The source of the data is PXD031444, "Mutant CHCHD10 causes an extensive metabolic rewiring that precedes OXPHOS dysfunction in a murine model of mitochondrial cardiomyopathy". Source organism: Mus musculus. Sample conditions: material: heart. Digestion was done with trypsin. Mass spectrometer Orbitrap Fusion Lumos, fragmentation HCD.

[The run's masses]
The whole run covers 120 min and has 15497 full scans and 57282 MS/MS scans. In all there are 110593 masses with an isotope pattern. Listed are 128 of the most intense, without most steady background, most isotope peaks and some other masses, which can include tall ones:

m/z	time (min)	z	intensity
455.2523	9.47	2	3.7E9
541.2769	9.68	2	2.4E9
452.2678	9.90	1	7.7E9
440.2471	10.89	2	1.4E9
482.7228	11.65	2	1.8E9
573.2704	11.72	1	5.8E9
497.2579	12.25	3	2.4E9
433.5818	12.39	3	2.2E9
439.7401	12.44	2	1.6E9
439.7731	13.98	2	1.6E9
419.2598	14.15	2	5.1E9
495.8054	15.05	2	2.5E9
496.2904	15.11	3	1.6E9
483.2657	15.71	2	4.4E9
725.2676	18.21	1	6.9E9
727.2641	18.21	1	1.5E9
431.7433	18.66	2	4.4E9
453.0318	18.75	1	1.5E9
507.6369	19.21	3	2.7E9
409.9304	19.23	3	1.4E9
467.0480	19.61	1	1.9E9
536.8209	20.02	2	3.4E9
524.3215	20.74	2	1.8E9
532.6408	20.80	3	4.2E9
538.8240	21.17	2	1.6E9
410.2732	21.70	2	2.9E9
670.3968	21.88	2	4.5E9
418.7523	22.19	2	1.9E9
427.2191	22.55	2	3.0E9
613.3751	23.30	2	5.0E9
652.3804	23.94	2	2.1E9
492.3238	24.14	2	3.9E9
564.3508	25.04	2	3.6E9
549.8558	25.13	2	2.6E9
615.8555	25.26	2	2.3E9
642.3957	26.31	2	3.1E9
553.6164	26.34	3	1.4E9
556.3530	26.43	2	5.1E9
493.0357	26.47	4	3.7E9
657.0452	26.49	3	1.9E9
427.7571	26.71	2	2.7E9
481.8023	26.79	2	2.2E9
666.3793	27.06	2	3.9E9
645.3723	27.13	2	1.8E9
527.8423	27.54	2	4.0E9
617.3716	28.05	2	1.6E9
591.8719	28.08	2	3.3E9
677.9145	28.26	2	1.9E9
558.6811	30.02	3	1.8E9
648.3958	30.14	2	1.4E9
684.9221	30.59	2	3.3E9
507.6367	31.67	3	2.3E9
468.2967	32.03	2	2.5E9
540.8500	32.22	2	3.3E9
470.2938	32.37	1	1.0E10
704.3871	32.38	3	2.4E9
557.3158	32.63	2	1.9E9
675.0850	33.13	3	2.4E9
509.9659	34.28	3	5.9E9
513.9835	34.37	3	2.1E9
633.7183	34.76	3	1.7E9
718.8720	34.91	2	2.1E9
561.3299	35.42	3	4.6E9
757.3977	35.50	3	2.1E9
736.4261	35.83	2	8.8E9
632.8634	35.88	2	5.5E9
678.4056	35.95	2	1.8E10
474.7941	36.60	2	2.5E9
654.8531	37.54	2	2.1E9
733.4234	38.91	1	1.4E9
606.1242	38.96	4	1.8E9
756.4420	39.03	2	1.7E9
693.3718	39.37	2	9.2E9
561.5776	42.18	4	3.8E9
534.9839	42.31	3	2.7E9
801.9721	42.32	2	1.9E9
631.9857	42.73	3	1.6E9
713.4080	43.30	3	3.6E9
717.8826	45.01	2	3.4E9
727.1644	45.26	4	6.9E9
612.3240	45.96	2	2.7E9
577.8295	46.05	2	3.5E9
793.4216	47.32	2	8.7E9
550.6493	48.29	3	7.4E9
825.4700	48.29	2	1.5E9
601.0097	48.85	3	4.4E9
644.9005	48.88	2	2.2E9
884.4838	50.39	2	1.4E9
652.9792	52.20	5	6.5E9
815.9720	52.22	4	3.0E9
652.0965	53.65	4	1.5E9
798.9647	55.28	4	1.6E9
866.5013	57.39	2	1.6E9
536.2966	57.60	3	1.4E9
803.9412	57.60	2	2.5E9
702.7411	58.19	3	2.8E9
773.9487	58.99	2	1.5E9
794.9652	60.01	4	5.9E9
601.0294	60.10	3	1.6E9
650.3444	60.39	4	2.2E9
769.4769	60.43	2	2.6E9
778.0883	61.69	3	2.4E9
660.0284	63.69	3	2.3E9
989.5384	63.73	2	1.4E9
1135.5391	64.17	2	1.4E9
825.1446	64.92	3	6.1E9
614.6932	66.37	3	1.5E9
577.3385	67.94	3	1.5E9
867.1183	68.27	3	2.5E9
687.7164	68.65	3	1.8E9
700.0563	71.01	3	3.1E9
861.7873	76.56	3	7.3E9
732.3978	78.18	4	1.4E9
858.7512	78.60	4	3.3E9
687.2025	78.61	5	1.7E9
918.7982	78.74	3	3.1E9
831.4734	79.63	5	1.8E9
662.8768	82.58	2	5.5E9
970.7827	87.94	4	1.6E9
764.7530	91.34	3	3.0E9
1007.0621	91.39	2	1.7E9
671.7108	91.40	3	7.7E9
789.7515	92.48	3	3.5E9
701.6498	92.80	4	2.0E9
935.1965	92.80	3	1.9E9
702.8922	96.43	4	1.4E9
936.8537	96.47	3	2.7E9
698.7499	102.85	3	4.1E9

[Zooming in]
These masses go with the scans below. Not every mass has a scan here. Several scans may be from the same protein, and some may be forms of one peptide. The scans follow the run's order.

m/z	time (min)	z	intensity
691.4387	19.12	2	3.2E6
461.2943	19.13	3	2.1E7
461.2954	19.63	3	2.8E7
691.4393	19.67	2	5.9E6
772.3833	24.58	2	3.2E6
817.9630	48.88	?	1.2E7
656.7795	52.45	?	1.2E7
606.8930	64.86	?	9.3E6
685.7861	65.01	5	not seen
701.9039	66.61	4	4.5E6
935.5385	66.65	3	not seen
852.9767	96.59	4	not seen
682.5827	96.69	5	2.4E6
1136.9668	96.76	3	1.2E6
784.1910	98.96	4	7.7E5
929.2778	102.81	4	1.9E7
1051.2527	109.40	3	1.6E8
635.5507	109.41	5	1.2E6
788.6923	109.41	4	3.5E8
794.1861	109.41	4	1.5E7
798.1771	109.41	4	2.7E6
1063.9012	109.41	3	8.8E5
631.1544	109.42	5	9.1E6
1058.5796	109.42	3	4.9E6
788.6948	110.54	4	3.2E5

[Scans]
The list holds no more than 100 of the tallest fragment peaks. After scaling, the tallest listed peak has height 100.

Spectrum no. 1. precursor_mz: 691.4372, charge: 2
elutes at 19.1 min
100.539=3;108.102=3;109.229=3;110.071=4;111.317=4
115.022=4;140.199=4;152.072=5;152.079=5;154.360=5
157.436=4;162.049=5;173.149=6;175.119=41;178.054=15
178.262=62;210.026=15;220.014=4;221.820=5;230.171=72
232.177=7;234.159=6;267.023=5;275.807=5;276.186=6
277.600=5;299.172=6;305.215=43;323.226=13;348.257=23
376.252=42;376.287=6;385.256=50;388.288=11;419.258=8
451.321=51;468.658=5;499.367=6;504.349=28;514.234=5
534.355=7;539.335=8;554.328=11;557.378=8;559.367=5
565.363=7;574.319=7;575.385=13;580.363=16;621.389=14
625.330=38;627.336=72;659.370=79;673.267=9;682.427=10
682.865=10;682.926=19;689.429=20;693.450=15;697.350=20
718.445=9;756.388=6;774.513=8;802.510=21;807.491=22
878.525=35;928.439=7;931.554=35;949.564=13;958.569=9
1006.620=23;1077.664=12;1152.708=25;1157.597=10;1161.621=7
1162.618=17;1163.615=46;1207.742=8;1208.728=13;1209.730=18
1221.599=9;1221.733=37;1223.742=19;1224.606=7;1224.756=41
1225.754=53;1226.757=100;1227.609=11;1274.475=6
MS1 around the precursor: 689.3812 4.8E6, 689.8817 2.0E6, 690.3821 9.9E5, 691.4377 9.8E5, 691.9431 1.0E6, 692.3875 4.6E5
Fragment ions: 451.32 = y1 | 580.36 = y2 | 693.45 = y3 | 807.49 = y4 | 878.53 = y5 | 504.35 = b2 | 575.39 = b3 | 689.43 = b4 | 802.51 = b5 | 931.55 = b6 | 557.38 = b3-18 | 774.51 = a5 | 682.43 = precursor-18^2 | 682.93 = precursor-17^2 | 305.22 = cleaved tag
Ranked matches:
1. AK(tmtpro)ANLEK(tmtpro) [95%]

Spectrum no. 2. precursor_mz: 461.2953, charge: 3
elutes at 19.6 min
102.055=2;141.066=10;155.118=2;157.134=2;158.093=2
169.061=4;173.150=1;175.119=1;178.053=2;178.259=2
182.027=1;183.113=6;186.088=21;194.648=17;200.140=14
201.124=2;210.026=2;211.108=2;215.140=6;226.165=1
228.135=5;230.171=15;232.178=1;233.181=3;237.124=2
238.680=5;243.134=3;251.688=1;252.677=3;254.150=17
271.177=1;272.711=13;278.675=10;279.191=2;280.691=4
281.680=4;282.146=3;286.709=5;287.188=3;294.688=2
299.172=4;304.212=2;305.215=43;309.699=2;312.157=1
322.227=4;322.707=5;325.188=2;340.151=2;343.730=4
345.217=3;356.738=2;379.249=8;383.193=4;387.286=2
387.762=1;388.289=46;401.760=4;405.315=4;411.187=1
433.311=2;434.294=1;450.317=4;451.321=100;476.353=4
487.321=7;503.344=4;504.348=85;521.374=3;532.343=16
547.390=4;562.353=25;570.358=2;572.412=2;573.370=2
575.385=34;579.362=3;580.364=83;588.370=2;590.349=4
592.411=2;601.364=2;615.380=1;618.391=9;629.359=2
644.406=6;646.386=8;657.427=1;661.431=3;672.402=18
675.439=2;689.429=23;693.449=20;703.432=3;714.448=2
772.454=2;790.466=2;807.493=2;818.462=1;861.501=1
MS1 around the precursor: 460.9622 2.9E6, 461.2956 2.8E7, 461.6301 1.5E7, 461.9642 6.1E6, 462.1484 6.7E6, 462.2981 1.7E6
Same neutral mass as scan 1, at another charge. The peaks in common include scan 1's b2, b3, b4, y1, y2, y3 and y4.
Fragment ions: 451.32 = y1 | 226.17 = y1^2 | 580.36 = y2 | 693.45 = y3 | 807.49 = y4 | 504.35 = b2 | 252.68 = b2^2 | 575.39 = b3 | 689.43 = b4 | 345.22 = b4^2 | 401.76 = b5^2 | 433.31 = y1-18 | 434.29 = y1-17 | 562.35 = y2-18 | 281.68 = y2-18^2 | 675.44 = y3-18 | 790.47 = y4-17 | 861.50 = y5-17 | 487.32 = b2-17 | 279.19 = b3-18^2 | 672.40 = b4-17 | 476.35 = a2 | 547.39 = a3 | 661.43 = a4 | 158.09 = int(AN-28) | 186.09 = int(AN) | 200.14 = int(NL-28) | 215.14 = int(LE-28) | 228.14 = int(NL) | 243.13 = int(LE) | 299.17 = int(ANL) | 618.39 = int(K(tmtpro)AN) | 102.06 = imm(E) | 305.22 = cleaved tag
Ranked matches:
1. AK(tmtpro)ANLEK(tmtpro) [95%]

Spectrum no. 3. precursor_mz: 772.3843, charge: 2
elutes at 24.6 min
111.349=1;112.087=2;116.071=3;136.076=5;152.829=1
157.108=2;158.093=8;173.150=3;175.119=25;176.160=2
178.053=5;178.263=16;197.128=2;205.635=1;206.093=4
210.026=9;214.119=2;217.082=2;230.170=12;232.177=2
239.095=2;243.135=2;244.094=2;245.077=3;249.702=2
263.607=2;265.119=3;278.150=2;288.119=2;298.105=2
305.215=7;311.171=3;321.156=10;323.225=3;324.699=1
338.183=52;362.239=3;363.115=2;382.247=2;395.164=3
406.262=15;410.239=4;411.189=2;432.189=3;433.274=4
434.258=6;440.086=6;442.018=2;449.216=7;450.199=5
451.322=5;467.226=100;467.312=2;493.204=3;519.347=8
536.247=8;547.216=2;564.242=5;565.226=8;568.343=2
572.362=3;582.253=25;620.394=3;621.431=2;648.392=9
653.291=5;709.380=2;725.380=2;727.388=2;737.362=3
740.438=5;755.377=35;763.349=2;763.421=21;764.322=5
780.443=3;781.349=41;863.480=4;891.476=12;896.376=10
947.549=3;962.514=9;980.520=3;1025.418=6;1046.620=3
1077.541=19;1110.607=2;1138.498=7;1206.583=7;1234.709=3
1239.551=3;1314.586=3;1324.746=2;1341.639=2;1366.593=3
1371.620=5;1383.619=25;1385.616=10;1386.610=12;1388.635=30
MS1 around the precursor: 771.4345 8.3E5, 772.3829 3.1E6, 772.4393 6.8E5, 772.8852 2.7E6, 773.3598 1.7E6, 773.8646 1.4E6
Fragment ions: 175.12 = y1 | 338.18 = y2 | 467.23 = y3 | 582.25 = y4 | 653.29 = y5 | 781.35 = y6 | 896.38 = y7 | 1025.42 = y8 | 1138.50 = y9 | 406.26 = b1 | 519.35 = b2 | 648.39 = b3 | 763.42 = b4 | 891.48 = b5 | 962.51 = b6 | 1077.54 = b7 | 1206.58 = b8 | 157.11 = y1-18 | 158.09 = y1-17 | 321.16 = y2-17 | 449.22 = y3-18 | 450.20 = y3-17 | 564.24 = y4-18 | 565.23 = y4-17 | 764.32 = y6-17 | 620.39 = a3 | 863.48 = a5 | 217.08 = int(ED-28) | 243.14 = int(LE) | 244.09 = int(DQ) | 245.08 = int(ED) | 112.09 = imm(R-17) | 136.08 = imm(Y) | 305.22 = cleaved tag
Ranked matches:
1. (tmtpro)-TLEDQAN(deam)EYR [99%]

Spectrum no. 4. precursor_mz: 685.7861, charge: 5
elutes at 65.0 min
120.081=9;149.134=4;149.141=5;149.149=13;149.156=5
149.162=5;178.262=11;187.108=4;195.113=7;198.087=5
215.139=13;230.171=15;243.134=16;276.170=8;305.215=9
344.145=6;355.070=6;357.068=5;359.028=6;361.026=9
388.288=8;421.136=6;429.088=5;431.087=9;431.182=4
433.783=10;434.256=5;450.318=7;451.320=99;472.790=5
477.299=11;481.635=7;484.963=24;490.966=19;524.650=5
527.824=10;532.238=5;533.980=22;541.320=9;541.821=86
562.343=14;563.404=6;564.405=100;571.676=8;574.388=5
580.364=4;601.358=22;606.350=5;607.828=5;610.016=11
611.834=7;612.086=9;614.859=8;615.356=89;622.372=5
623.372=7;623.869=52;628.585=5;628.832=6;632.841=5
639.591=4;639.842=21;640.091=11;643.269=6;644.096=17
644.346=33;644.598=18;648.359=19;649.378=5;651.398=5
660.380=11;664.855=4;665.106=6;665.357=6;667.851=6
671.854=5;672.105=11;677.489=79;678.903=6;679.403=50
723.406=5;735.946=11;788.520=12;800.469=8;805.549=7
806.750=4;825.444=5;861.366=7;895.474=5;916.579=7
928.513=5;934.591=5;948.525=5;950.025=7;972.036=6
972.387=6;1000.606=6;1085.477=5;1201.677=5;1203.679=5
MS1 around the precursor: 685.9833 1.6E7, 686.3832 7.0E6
Fragment ions: 451.32 = y1 | 564.41 = y2 | 677.49 = y3 | 805.55 = y4 | 934.59 = y5 | 541.32 = y6^2 | 649.38 = b3 | 679.40 = b6^2 | 735.95 = b7^2 | 490.97 = b7^3 | 800.47 = b8^2 | 533.98 = b8^3 | 571.68 = b9^3 | 610.02 = b10^3 | 972.04 = b11^2 | 648.36 = b11^3 | 788.52 = y4-17 | 916.58 = y5-18 | 344.15 = int(LDD) | 120.08 = imm(F) | 305.22 = cleaved tag
Ranked matches:
1. EK(tmtpro)SEFK(tmtpro)LELDDVTSNM(ox)EQIIK(tmtpro) [90%]

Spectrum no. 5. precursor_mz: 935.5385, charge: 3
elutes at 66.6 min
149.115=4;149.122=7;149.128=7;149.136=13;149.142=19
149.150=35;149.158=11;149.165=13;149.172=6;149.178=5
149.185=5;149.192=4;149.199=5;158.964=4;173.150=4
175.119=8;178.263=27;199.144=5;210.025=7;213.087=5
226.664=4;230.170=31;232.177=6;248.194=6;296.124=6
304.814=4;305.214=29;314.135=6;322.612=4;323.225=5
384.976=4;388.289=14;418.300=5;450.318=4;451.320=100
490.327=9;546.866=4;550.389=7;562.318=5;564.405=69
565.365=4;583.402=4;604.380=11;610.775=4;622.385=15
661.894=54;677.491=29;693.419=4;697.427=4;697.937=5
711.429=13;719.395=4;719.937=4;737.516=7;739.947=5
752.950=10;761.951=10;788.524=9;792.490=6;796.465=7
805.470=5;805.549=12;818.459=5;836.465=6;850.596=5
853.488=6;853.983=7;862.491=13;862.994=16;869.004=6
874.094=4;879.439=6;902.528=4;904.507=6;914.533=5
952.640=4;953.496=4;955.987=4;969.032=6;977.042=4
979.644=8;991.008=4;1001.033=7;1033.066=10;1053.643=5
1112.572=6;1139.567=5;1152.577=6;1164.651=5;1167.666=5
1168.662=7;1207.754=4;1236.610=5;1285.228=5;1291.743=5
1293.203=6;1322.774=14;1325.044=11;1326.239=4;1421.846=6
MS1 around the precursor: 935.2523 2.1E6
Relative to scan 4, the neutral mass is about 620.30 Da lighter. Recurring here: scan 4's y1, y2, y3 and y4. Moved by the same mass, divided by the ion's charge: that scan's b8^2 to 490.33 (b3^2 here), b11^2 to 661.89 (b6^2 here).
Fragment ions: 451.32 = y1 | 564.41 = y2 | 677.49 = y3 | 805.55 = y4 | 737.52 = b1 | 850.60 = b2 | 979.64 = b3 | 490.33 = b3^2 | 546.87 = b4^2 | 1207.75 = b5 | 604.38 = b5^2 | 1322.77 = b6 | 661.89 = b6^2 | 1421.85 = b7 | 711.43 = b7^2 | 761.95 = b8^2 | 805.47 = b9^2 | 862.49 = b10^2 | 788.52 = y4-17 | 752.95 = b8-18^2 | 796.47 = b9-18^2 | 853.49 = b10-18^2 | 853.98 = b10-17^2 | 305.21 = cleaved tag | 862.99 = b10^2 iso1
Ranked matches:
1. (tmtpro)-K(tmtpro)LELDDVTSNM(ox)EQIIK(tmtpro) [99%]

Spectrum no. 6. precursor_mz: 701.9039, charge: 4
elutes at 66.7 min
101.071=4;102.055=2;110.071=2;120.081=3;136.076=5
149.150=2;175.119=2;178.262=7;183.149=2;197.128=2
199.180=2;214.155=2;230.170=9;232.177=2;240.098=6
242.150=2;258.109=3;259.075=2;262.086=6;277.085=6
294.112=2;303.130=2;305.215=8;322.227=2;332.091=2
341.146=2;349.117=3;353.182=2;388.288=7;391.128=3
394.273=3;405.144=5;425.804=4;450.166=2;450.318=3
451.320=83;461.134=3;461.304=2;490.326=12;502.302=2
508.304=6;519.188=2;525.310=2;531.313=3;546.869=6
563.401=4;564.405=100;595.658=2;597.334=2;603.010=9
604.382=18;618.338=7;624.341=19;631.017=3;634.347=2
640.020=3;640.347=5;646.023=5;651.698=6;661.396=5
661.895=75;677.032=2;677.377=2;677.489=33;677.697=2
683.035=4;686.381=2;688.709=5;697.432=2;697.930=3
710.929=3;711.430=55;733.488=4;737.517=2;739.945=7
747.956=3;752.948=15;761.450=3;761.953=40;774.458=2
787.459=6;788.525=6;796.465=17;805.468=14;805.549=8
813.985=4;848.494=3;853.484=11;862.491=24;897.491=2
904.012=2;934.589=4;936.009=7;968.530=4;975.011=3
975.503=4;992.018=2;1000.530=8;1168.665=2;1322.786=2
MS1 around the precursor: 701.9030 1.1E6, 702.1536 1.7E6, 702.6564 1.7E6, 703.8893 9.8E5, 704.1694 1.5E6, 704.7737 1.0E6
The same neutral mass as scan 5, at another charge and at about the same time. Shared peaks include that scan's b7^2, b8^2, b9^2, b10^2, y1, y2, y3 and y4.
Fragment ions: 451.32 = y1 | 564.41 = y2 | 677.49 = y3 | 805.55 = y4 | 934.59 = y5 | 737.52 = b1 | 425.80 = b2^2 | 490.33 = b3^2 | 546.87 = b4^2 | 604.38 = b5^2 | 1322.79 = b6 | 661.90 = b6^2 | 711.43 = b7^2 | 761.95 = b8^2 | 805.47 = b9^2 | 862.49 = b10^2 | 936.01 = b11^2 | 1000.53 = b12^2 | 788.53 = y4-17 | 752.95 = b8-18^2 | 796.47 = b9-18^2 | 853.48 = b10-18^2 | 992.02 = b12-17^2 | 214.16 = int(QI-28) | 240.10 = int(EQ-18) | 242.15 = int(QI) | 258.11 = int(EQ) | 259.08 = int(M(ox)E-18) | 262.09 = int(NM(ox)) | 277.09 = int(M(ox)E) | 303.13 = int(TSN) | 349.12 = int(SNM(ox)) | 391.13 = int(NM(ox)E) | 405.14 = int(M(ox)EQ) | 450.17 = int(TSNM(ox)) | 519.19 = int(NM(ox)EQ) | 101.07 = imm(Q) | 102.06 = imm(E) | 305.22 = cleaved tag
Ranked matches:
1. (tmtpro)-K(tmtpro)LELDDVTSNM(ox)EQIIK(tmtpro) [99%]

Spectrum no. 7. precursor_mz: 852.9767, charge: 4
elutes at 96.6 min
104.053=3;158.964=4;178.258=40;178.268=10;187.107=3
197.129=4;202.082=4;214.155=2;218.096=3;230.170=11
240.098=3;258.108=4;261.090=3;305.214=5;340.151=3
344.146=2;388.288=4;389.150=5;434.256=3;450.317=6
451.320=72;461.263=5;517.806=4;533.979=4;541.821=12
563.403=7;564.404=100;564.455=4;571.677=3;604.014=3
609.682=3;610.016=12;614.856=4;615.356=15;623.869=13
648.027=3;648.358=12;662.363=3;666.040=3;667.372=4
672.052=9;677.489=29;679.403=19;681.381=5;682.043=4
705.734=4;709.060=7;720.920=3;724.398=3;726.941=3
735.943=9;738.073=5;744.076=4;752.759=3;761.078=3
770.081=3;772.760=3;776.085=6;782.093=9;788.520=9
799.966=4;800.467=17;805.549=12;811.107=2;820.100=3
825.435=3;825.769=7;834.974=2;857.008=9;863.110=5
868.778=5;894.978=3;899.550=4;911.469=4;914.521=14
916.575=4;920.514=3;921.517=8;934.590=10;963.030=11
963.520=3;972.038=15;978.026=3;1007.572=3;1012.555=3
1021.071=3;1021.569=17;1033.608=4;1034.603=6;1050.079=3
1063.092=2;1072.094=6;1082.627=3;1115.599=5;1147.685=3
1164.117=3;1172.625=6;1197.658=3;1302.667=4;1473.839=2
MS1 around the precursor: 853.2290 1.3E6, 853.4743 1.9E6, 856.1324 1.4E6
Relative to scan 4, this peptide measures about 16.02 Da lighter. Recurring here: that scan's b10^3, b11^2, b11^3, y1, y2, y3, y4 and y5.
Fragment ions: 451.32 = y1 | 564.40 = y2 | 677.49 = y3 | 805.55 = y4 | 934.59 = y5 | 679.40 = b6^2 | 735.94 = b7^2 | 800.47 = b8^2 | 533.98 = b8^3 | 857.01 = b9^2 | 571.68 = b9^3 | 914.52 = b10^2 | 610.02 = b10^3 | 972.04 = b11^2 | 648.36 = b11^3 | 1021.57 = b12^2 | 681.38 = b12^3 | 1072.09 = b13^2 | 1115.60 = b14^2 | 744.08 = b14^3 | 1172.63 = b15^2 | 782.09 = b15^3 | 825.77 = b16^3 | 1302.67 = b17^2 | 868.78 = b17^3 | 911.47 = b18^3 | 788.52 = y4-17 | 916.58 = y5-18 | 726.94 = b7-18^2 | 963.03 = b11-18^2 | 963.52 = b11-17^2 | 1012.56 = b12-18^2 | 1063.09 = b13-18^2 | 1164.12 = b15-17^2 | 202.08 = int(SN) | 240.10 = int(EQ-18) | 258.11 = int(EQ) | 261.09 = int(ME) | 344.15 = int(LDD) | 389.15 = int(MEQ) | 104.05 = imm(M) | 305.21 = cleaved tag
Ranked matches:
1. EK(tmtpro)SEFK(tmtpro)LELDDVTSNMEQIIK(tmtpro) [99%]

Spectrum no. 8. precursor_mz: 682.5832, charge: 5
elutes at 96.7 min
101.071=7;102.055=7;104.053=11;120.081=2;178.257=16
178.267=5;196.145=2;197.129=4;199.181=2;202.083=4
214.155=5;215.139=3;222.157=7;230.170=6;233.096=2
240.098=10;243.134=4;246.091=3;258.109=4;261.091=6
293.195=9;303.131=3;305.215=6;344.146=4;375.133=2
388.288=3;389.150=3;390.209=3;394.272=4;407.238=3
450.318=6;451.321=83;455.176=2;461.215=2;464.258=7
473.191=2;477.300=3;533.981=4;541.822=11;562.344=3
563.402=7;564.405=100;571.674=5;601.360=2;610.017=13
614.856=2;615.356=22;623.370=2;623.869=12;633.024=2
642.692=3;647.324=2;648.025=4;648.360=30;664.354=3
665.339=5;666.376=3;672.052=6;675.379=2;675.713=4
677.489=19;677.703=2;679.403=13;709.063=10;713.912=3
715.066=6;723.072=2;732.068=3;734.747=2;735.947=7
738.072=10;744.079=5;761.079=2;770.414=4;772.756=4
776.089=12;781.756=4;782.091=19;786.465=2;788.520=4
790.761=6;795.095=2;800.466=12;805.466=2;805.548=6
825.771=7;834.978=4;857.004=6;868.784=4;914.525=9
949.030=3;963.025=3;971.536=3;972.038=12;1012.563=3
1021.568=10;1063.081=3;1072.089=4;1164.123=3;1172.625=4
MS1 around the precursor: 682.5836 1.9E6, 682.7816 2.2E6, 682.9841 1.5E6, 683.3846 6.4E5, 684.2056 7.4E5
Same neutral mass as scan 7, in a different charge state and at about the same time. Recurring here: that scan's b15^2, b15^3, b16^3, b17^3, y1, y2, y3 and y4.
Fragment ions: 451.32 = y1 | 564.41 = y2 | 677.49 = y3 | 805.55 = y4 | 679.40 = b6^2 | 735.95 = b7^2 | 800.47 = b8^2 | 533.98 = b8^3 | 857.00 = b9^2 | 571.67 = b9^3 | 914.53 = b10^2 | 610.02 = b10^3 | 972.04 = b11^2 | 648.36 = b11^3 | 1021.57 = b12^2 | 1072.09 = b13^2 | 715.07 = b13^3 | 744.08 = b14^3 | 1172.63 = b15^2 | 782.09 = b15^3 | 825.77 = b16^3 | 868.78 = b17^3 | 788.52 = y4-17 | 675.38 = y9-18^2 | 963.03 = b11-18^2 | 1012.56 = b12-18^2 | 1063.08 = b13-18^2 | 1164.12 = b15-17^2 | 102.06 = a1 | 202.08 = int(SN) | 215.14 = int(LE-28) | 233.10 = int(ME-28) | 240.10 = int(EQ-18) | 243.13 = int(LE) | 246.09 = int(NM) | 258.11 = int(EQ) | 261.09 = int(ME) | 303.13 = int(TSN) | 344.15 = int(LDD) | 375.13 = int(NME) | 389.15 = int(MEQ) | 473.19 = int(ELDD) | 101.07 = imm(Q) | 104.05 = imm(M) | 120.08 = imm(F) | 305.22 = cleaved tag
Ranked matches:
1. EK(tmtpro)SEFK(tmtpro)LELDDVTSNMEQIIK(tmtpro) [99%]

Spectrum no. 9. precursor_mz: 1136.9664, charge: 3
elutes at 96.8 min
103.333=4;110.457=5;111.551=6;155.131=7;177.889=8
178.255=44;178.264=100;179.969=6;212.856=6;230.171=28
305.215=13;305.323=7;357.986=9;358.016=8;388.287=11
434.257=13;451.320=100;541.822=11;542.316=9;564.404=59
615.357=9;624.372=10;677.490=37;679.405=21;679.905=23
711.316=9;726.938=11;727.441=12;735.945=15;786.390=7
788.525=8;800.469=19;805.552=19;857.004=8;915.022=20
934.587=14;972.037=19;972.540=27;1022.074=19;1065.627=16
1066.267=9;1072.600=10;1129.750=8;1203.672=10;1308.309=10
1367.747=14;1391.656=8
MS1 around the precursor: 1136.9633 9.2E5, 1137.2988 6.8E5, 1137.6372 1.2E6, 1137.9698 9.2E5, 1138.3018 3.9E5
The same neutral mass as scan 7, in a different charge state and at about the same time. Shared peaks include that scan's b8^2, b9^2, b11^2, y1, y2, y3, y4 and y5.
Fragment ions: 451.32 = y1 | 564.40 = y2 | 677.49 = y3 | 805.55 = y4 | 934.59 = y5 | 1065.63 = y6 | 1367.75 = y9 | 679.41 = b6^2 | 735.95 = b7^2 | 800.47 = b8^2 | 857.00 = b9^2 | 972.04 = b11^2 | 788.53 = y4-17 | 726.94 = b7-18^2 | 727.44 = b7-17^2 | 305.22 = cleaved tag | 679.91 = b6^2 iso1 | 972.54 = b11^2 iso1
Ranked matches:
1. EK(tmtpro)SEFK(tmtpro)LELDDVTSNMEQIIK(tmtpro) [99%]

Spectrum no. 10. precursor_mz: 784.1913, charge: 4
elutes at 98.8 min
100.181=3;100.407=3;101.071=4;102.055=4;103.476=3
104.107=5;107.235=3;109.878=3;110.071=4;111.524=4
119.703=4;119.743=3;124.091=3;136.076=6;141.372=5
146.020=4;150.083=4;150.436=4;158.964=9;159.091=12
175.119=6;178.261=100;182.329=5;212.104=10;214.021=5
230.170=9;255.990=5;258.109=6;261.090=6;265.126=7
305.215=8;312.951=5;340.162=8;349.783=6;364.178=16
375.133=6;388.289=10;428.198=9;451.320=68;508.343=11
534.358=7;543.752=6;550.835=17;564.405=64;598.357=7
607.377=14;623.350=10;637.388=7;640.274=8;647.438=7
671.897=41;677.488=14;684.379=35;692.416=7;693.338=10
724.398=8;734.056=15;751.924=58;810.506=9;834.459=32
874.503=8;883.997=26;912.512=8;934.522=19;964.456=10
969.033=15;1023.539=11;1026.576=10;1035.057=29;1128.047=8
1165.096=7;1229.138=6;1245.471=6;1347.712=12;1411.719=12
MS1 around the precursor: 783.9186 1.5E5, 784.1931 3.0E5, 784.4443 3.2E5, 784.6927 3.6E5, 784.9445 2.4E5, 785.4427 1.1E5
Fragment ions: 451.32 = y1 | 564.41 = y2 | 677.49 = y3 | 684.38 = y9^2 | 550.84 = b4^2 | 607.38 = b5^2 | 671.90 = b6^2 | 834.46 = b9^2 | 884.00 = b10^2 | 934.52 = b11^2 | 1035.06 = b13^2 | 1165.10 = b15^2 | 1229.14 = b16^2 | 969.03 = b12-18^2 | 258.11 = int(EQ) | 261.09 = int(ME) | 375.13 = int(NME) | 101.07 = imm(Q) | 102.06 = imm(E) | 305.22 = cleaved tag
Ranked matches:
1. (tmtpro)-SEFK(tmtpro)LELD(-h2o)DVTSNMEQIIK(tmtpro) [45%]
2. (tmtpro)-SEFK(tmtpro)LELDD(-h2o)VTSNMEQIIK(tmtpro) [45%]

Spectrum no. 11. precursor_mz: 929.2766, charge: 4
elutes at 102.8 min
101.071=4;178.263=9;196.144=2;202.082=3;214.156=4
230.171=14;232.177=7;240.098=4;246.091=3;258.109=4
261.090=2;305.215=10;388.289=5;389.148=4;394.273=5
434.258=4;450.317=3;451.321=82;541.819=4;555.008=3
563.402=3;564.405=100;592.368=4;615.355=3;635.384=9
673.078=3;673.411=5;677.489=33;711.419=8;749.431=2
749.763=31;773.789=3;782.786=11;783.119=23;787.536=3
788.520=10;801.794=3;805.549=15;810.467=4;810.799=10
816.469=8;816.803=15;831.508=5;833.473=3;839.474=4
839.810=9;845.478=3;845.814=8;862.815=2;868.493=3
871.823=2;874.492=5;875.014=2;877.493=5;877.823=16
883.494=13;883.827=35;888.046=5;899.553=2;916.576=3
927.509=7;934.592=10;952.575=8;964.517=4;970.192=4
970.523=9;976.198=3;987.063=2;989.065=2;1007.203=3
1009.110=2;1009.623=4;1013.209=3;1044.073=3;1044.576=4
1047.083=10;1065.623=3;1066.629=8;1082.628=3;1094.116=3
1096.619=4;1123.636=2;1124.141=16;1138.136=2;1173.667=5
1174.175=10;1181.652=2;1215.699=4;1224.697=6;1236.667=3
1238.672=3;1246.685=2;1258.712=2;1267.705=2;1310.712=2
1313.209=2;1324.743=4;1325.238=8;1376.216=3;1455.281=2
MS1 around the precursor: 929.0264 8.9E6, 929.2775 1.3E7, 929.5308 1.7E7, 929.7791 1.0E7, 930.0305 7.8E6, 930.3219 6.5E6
Fragment ions: 451.32 = y1 | 564.41 = y2 | 677.49 = y3 | 805.55 = y4 | 934.59 = y5 | 1065.62 = y6 | 877.82 = y17^3 | 434.26 = b1 | 1082.63 = b4 | 541.82 = b4^2 | 615.36 = b5^2 | 831.51 = b6^2 | 888.05 = b7^2 | 592.37 = b7^3 | 952.58 = b8^2 | 635.38 = b8^3 | 1009.11 = b9^2 | 673.08 = b9^3 | 1066.63 = b10^2 | 711.42 = b10^3 | 1124.14 = b11^2 | 749.76 = b11^3 | 1173.67 = b12^2 | 782.79 = b12^3 | 816.47 = b13^3 | 1267.71 = b14^2 | 845.48 = b14^3 | 1324.74 = b15^2 | 883.49 = b15^3 | 970.19 = b17^3 | 787.54 = y4-18 | 788.52 = y4-17 | 916.58 = y5-18 | 1258.71 = b14-18^2 | 202.08 = int(SN) | 240.10 = int(EQ-18) | 246.09 = int(NM) | 258.11 = int(EQ) | 261.09 = int(ME) | 389.15 = int(MEQ) | 101.07 = imm(Q) | 305.22 = cleaved tag | 673.41 = b9^3 iso1 | 783.12 = b12^3 iso1 | 816.80 = b13^3 iso1 | 845.81 = b14^3 iso1 | 883.83 = b15^3 iso1 | 970.52 = b17^3 iso1 | 1174.18 = b12^2 iso1 | 1325.24 = b15^2 iso1
Ranked matches:
1. (tmtpro)-EK(tmtpro)SEFK(tmtpro)LELDDVTSNMEQIIK(tmtpro) at M+1 [55%]
2. (tmtpro)-EK(tmtpro)SEFK(tmtpro)LELDDVTSN(deam)MEQIIK(tmtpro) [30%]

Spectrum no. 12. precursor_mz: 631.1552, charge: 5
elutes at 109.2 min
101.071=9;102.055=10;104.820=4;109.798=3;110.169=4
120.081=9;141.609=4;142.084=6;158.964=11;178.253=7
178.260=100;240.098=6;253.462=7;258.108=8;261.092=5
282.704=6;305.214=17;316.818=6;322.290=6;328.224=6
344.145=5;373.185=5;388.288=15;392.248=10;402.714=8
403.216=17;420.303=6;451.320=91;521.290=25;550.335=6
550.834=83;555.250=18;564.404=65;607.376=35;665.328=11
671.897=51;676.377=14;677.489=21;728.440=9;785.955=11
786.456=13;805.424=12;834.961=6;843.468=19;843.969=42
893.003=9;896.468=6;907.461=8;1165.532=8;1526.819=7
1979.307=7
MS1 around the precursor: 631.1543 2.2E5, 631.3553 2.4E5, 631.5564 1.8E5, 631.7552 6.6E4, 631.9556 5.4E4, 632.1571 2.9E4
Relative to scan 9, this peptide measures about 257.14 Da lighter. Recurring here: scan 9's y1, y2 and y3. Shifted by that mass, divided by the ion's charge: that scan's b6^2 to 550.83 (b4^2 here), b7^2 to 607.38 (b5^2 here), b8^2 to 671.90 (b6^2 here), b9^2 to 728.44 (b7^2 here), b11^2 to 843.47 (b9^2 here).
Fragment ions: 451.32 = y1 | 564.40 = y2 | 282.70 = y2^2 | 677.49 = y3 | 392.25 = b1 | 521.29 = b2 | 550.83 = b4^2 | 607.38 = b5^2 | 671.90 = b6^2 | 728.44 = b7^2 | 785.96 = b8^2 | 843.47 = b9^2 | 893.00 = b10^2 | 834.96 = b9-17^2 | 240.10 = int(EQ-18) | 258.11 = int(EQ) | 261.09 = int(ME) | 344.15 = int(LDD) | 101.07 = imm(Q) | 102.06 = imm(E) | 120.08 = imm(F) | 305.21 = cleaved tag | 786.46 = b8^2 iso1
Ranked matches:
1. (tmtpro)-SEFK(tmtpro)LELDDVTSNMEQIIK(tmtpro) [99%]

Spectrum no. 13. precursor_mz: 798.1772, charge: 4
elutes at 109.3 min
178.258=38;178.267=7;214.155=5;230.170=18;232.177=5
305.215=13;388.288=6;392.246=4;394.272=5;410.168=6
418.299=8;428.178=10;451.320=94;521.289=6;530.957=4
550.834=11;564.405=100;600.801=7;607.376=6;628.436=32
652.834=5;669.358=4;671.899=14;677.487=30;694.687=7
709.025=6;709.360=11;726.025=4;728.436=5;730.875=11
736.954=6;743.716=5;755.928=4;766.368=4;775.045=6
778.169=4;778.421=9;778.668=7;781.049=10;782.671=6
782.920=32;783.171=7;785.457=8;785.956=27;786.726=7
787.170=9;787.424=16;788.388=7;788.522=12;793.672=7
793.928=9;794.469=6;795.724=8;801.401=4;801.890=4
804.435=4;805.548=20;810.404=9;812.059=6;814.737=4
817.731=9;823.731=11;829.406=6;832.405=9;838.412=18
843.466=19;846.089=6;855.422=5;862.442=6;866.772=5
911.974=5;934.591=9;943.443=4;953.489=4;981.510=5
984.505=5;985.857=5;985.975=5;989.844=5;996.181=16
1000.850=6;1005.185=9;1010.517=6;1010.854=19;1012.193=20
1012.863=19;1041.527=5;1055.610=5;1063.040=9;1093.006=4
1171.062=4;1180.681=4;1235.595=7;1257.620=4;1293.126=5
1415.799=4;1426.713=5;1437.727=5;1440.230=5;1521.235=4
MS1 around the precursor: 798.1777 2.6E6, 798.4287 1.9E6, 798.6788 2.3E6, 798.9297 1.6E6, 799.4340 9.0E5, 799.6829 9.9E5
Relative to scan 12, the neutral mass is about 37.94 Da heavier. Shared peaks include that scan's b4^2, b5^2, b6^2, b7^2, b8^2, y1, y2 and y3. Shifted by that mass, divided by the ion's charge: scan 12's b9^2 to 862.44, b10^2 to 911.97.
Fragment ions: 451.32 = y1 | 564.41 = y2 | 677.49 = y3 | 805.55 = y4 | 934.59 = y5 | 810.40 = y11^2 | 392.25 = b1 | 521.29 = b2 | 550.83 = b4^2 | 607.38 = b5^2 | 671.90 = b6^2 | 728.44 = b7^2 | 785.96 = b8^2 | 862.44 = b9^2 | 911.97 = b10^2 | 1063.04 = b13^2 | 788.52 = y4-17 | 801.40 = y11-18^2 | 801.89 = y11-17^2 | 953.49 = b11-18^2 | 793.67 = precursor-18^4 | 793.93 = precursor-17^4 | 305.22 = cleaved tag
Ranked matches:
1. (tmtpro)-SEFK(tmtpro)LELDDVTSNMEQIIK(tmtpro) with a calcium ion in place of two protons (+37.947 Da); the site is not settled [90%]

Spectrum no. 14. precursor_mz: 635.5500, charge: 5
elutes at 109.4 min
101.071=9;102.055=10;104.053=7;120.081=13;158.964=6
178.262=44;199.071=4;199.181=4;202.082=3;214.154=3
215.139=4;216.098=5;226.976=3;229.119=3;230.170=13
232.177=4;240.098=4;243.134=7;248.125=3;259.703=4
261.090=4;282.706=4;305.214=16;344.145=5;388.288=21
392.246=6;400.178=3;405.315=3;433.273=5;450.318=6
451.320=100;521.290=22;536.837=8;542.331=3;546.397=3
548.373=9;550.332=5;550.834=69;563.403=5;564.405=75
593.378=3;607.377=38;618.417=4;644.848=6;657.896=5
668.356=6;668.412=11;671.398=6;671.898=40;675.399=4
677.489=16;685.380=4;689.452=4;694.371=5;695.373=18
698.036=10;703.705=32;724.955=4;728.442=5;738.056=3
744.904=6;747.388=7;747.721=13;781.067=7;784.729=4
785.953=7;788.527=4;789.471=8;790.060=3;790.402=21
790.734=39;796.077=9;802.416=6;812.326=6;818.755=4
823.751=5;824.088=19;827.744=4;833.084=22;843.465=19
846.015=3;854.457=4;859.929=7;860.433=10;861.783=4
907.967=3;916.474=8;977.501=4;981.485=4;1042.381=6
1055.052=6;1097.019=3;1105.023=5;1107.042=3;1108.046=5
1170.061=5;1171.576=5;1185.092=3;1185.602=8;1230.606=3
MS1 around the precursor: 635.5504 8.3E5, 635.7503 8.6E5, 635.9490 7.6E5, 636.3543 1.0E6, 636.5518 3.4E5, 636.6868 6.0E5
Compared with scan 12, the neutral mass is about 21.97 Da heavier. The peaks in common include that scan's b6^2, b7^2, b8^2, b9^2, y1, y2, y2^2 and y3.
Fragment ions: 451.32 = y1 | 564.41 = y2 | 282.71 = y2^2 | 677.49 = y3 | 644.85 = y8^2 | 695.37 = y9^2 | 744.90 = y10^2 | 802.42 = y11^2 | 859.93 = y12^2 | 916.47 = y13^2 | 392.25 = b1 | 521.29 = b2 | 668.36 = b3 | 550.83 = b4^2 | 607.38 = b5^2 | 671.90 = b6^2 | 728.44 = b7^2 | 785.95 = b8^2 | 843.47 = b9^2 | 1185.09 = b15^2 | 546.40 = y2-18 | 788.53 = y4-17 | 907.97 = y13-17^2 | 202.08 = int(SN) | 215.14 = int(LE-28) | 229.12 = int(LD) | 243.13 = int(LE) | 344.15 = int(LDD) | 101.07 = imm(Q) | 102.06 = imm(E) | 104.05 = imm(M) | 120.08 = imm(F) | 305.21 = cleaved tag | 860.43 = y12^2 iso1 | 1185.60 = b15^2 iso1
Ranked matches:
1. (tmtpro)-SEFK(tmtpro)LELDDVTSNMEQIIK(tmtpro) + a sodium ion in place of a proton (+21.982 Da) (site open) [90%]

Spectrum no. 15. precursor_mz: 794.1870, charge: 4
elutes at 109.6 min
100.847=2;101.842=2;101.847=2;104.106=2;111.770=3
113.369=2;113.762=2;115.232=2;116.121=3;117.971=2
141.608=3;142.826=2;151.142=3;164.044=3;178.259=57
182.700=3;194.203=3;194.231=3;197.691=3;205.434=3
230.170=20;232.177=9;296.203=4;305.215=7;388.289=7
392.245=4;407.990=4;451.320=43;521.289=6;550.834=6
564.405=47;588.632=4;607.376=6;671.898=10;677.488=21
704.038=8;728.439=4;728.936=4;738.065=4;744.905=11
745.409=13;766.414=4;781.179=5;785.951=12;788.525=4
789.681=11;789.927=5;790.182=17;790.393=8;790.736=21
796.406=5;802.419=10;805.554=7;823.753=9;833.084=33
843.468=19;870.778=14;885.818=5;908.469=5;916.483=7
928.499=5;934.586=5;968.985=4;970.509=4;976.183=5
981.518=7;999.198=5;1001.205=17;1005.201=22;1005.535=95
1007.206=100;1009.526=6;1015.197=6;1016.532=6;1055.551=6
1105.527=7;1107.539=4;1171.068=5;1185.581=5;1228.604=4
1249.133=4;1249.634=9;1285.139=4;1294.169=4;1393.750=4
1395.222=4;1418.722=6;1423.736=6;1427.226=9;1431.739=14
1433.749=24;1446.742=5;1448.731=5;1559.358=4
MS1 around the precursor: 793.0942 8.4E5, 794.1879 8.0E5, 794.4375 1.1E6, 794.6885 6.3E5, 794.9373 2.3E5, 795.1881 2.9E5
Same neutral mass as scan 14, at another charge and at about the same time. The peaks in common include that scan's b8^2, b9^2, y1, y2, y3, y10^2, y11^2 and y13^2.
Fragment ions: 451.32 = y1 | 564.41 = y2 | 677.49 = y3 | 805.55 = y4 | 744.91 = y10^2 | 802.42 = y11^2 | 916.48 = y13^2 | 392.25 = b1 | 521.29 = b2 | 550.83 = b4^2 | 607.38 = b5^2 | 671.90 = b6^2 | 728.44 = b7^2 | 785.95 = b8^2 | 843.47 = b9^2 | 1249.13 = b16^2 | 788.53 = y4-17 | 789.68 = precursor-18^4 | 789.93 = precursor-17^4 | 305.22 = cleaved tag | 728.94 = b7^2 iso1 | 745.41 = y10^2 iso1 | 790.18 = precursor-17^4 iso1 | 1249.63 = b16^2 iso1
Ranked matches:
1. (tmtpro)-SEFK(tmtpro)LELDDVTSNMEQIIK(tmtpro) with a sodium ion in place of a proton (+21.982 Da) (unlocalised) [90%]

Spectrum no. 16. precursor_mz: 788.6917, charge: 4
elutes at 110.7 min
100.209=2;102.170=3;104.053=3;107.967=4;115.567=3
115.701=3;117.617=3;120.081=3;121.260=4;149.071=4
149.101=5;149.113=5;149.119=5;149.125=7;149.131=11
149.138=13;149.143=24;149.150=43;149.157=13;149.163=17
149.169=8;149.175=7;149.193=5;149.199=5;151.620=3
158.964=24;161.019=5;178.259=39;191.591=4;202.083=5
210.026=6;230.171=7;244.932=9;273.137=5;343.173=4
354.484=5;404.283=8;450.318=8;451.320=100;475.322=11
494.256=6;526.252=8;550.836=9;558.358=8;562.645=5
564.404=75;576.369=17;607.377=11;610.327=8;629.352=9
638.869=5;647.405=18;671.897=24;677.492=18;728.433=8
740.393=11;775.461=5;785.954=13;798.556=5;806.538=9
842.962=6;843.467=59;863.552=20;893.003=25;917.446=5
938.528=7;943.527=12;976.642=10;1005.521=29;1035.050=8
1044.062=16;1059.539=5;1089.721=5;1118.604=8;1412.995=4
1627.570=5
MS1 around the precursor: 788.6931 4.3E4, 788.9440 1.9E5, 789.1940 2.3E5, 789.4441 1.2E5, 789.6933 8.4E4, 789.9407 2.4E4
Same neutral mass as scan 12, at another charge, but 2 min later. Shared peaks include scan 12's b6^2, b7^2, b8^2, b9^2, b10^2, y1, y2 and y3.
Fragment ions: 451.32 = y1 | 564.40 = y2 | 677.49 = y3 | 550.84 = b4^2 | 607.38 = b5^2 | 671.90 = b6^2 | 728.43 = b7^2 | 785.95 = b8^2 | 843.47 = b9^2 | 893.00 = b10^2 | 943.53 = b11^2 | 1044.06 = b13^2 | 1035.05 = b13-18^2 | 202.08 = int(SN) | 104.05 = imm(M) | 120.08 = imm(F)
Ranked matches:
1. (tmtpro)-SEFK(tmtpro)LELDDVTSNMEQIIK(tmtpro) [99%]
Likely co-fragmented peptide: (tmtpro)-VATAQDDITGDGTTSNVLIIGELLK(tmtpro) (4+), giving 475.32 = b2 | 576.37 = b3 | 647.41 = b4 | 775.46 = b5 | 806.54 = y4 | 863.55 = y5 | 976.64 = y6 | 1005.52 = b7 | 1089.72 = y7 | 1118.60 = b8

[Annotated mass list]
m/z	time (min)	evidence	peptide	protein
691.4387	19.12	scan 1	AK(tmtpro)ANLEK(tmtpro)	Myh6 (or a close relative)
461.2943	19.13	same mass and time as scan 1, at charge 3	AK(tmtpro)ANLEK(tmtpro)	Myh6 (or a close relative)
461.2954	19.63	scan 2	AK(tmtpro)ANLEK(tmtpro)	Myh6 (or a close relative)
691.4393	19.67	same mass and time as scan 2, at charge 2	AK(tmtpro)ANLEK(tmtpro)	Myh6 (or a close relative)
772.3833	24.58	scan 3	(tmtpro)-TLEDQAN(deam)EYR	Myh6
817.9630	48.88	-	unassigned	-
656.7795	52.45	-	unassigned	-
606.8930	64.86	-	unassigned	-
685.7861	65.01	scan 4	EK(tmtpro)SEFK(tmtpro)LELDDVTSNM(ox)EQIIK(tmtpro)	Myh6 (or a close relative)
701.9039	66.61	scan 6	(tmtpro)-K(tmtpro)LELDDVTSNM(ox)EQIIK(tmtpro)	Myh6 (or a close relative)
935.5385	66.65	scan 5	(tmtpro)-K(tmtpro)LELDDVTSNM(ox)EQIIK(tmtpro)	Myh6 (or a close relative)
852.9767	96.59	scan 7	EK(tmtpro)SEFK(tmtpro)LELDDVTSNMEQIIK(tmtpro)	Myh6 (or a close relative)
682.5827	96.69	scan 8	EK(tmtpro)SEFK(tmtpro)LELDDVTSNMEQIIK(tmtpro)	Myh6 (or a close relative)
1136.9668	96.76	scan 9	EK(tmtpro)SEFK(tmtpro)LELDDVTSNMEQIIK(tmtpro)	Myh6 (or a close relative)
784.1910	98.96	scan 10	(tmtpro)-SEFK(tmtpro)LELD(-h2o)DVTSNMEQIIK(tmtpro) (site uncertain)	Myh6 (or a close relative)
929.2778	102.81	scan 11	(tmtpro)-EK(tmtpro)SEFK(tmtpro)LELDDVTSNMEQIIK(tmtpro) at M+1 (uncertain)	Myh6 (or a close relative)
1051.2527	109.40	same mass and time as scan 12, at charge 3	(tmtpro)-SEFK(tmtpro)LELDDVTSNMEQIIK(tmtpro)	Myh6 (or a close relative)
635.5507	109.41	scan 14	(tmtpro)-SEFK(tmtpro)LELDDVTSNMEQIIK(tmtpro), carrying a sodium ion in place of a proton (+21.982 Da) at an undetermined site	Myh6 (or a close relative)
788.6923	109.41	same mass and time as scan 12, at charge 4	(tmtpro)-SEFK(tmtpro)LELDDVTSNMEQIIK(tmtpro)	Myh6 (or a close relative)
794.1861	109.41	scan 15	(tmtpro)-SEFK(tmtpro)LELDDVTSNMEQIIK(tmtpro) with a sodium ion in place of a proton (+21.982 Da); the site is not settled	Myh6 (or a close relative)
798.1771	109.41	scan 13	(tmtpro)-SEFK(tmtpro)LELDDVTSNMEQIIK(tmtpro) with a calcium ion in place of two protons (+37.947 Da); the site is not settled	Myh6 (or a close relative)
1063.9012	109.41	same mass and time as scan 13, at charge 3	(tmtpro)-SEFK(tmtpro)LELDDVTSNMEQIIK(tmtpro) plus a calcium ion in place of two protons (+37.947 Da), site not determined	Myh6 (or a close relative)
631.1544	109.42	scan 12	(tmtpro)-SEFK(tmtpro)LELDDVTSNMEQIIK(tmtpro)	Myh6 (or a close relative)
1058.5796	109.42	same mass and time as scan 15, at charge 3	(tmtpro)-SEFK(tmtpro)LELDDVTSNMEQIIK(tmtpro) plus a sodium ion in place of a proton (+21.982 Da), site not determined	Myh6 (or a close relative)
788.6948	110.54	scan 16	(tmtpro)-SEFK(tmtpro)LELDDVTSNMEQIIK(tmtpro)	Myh6 (or a close relative)

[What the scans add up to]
- Scans 1, 2, 3, 4, 5, 6, 7, 8, 9, 10, 11, 12, 13, 14, 15 and 16: 5 peptides of Myosin-6 (Myh6, Q02566). These scans cover residues 1222-1249 and 1253-1262 of its 1938 residues. 4 of the peptides could also come from a close relative.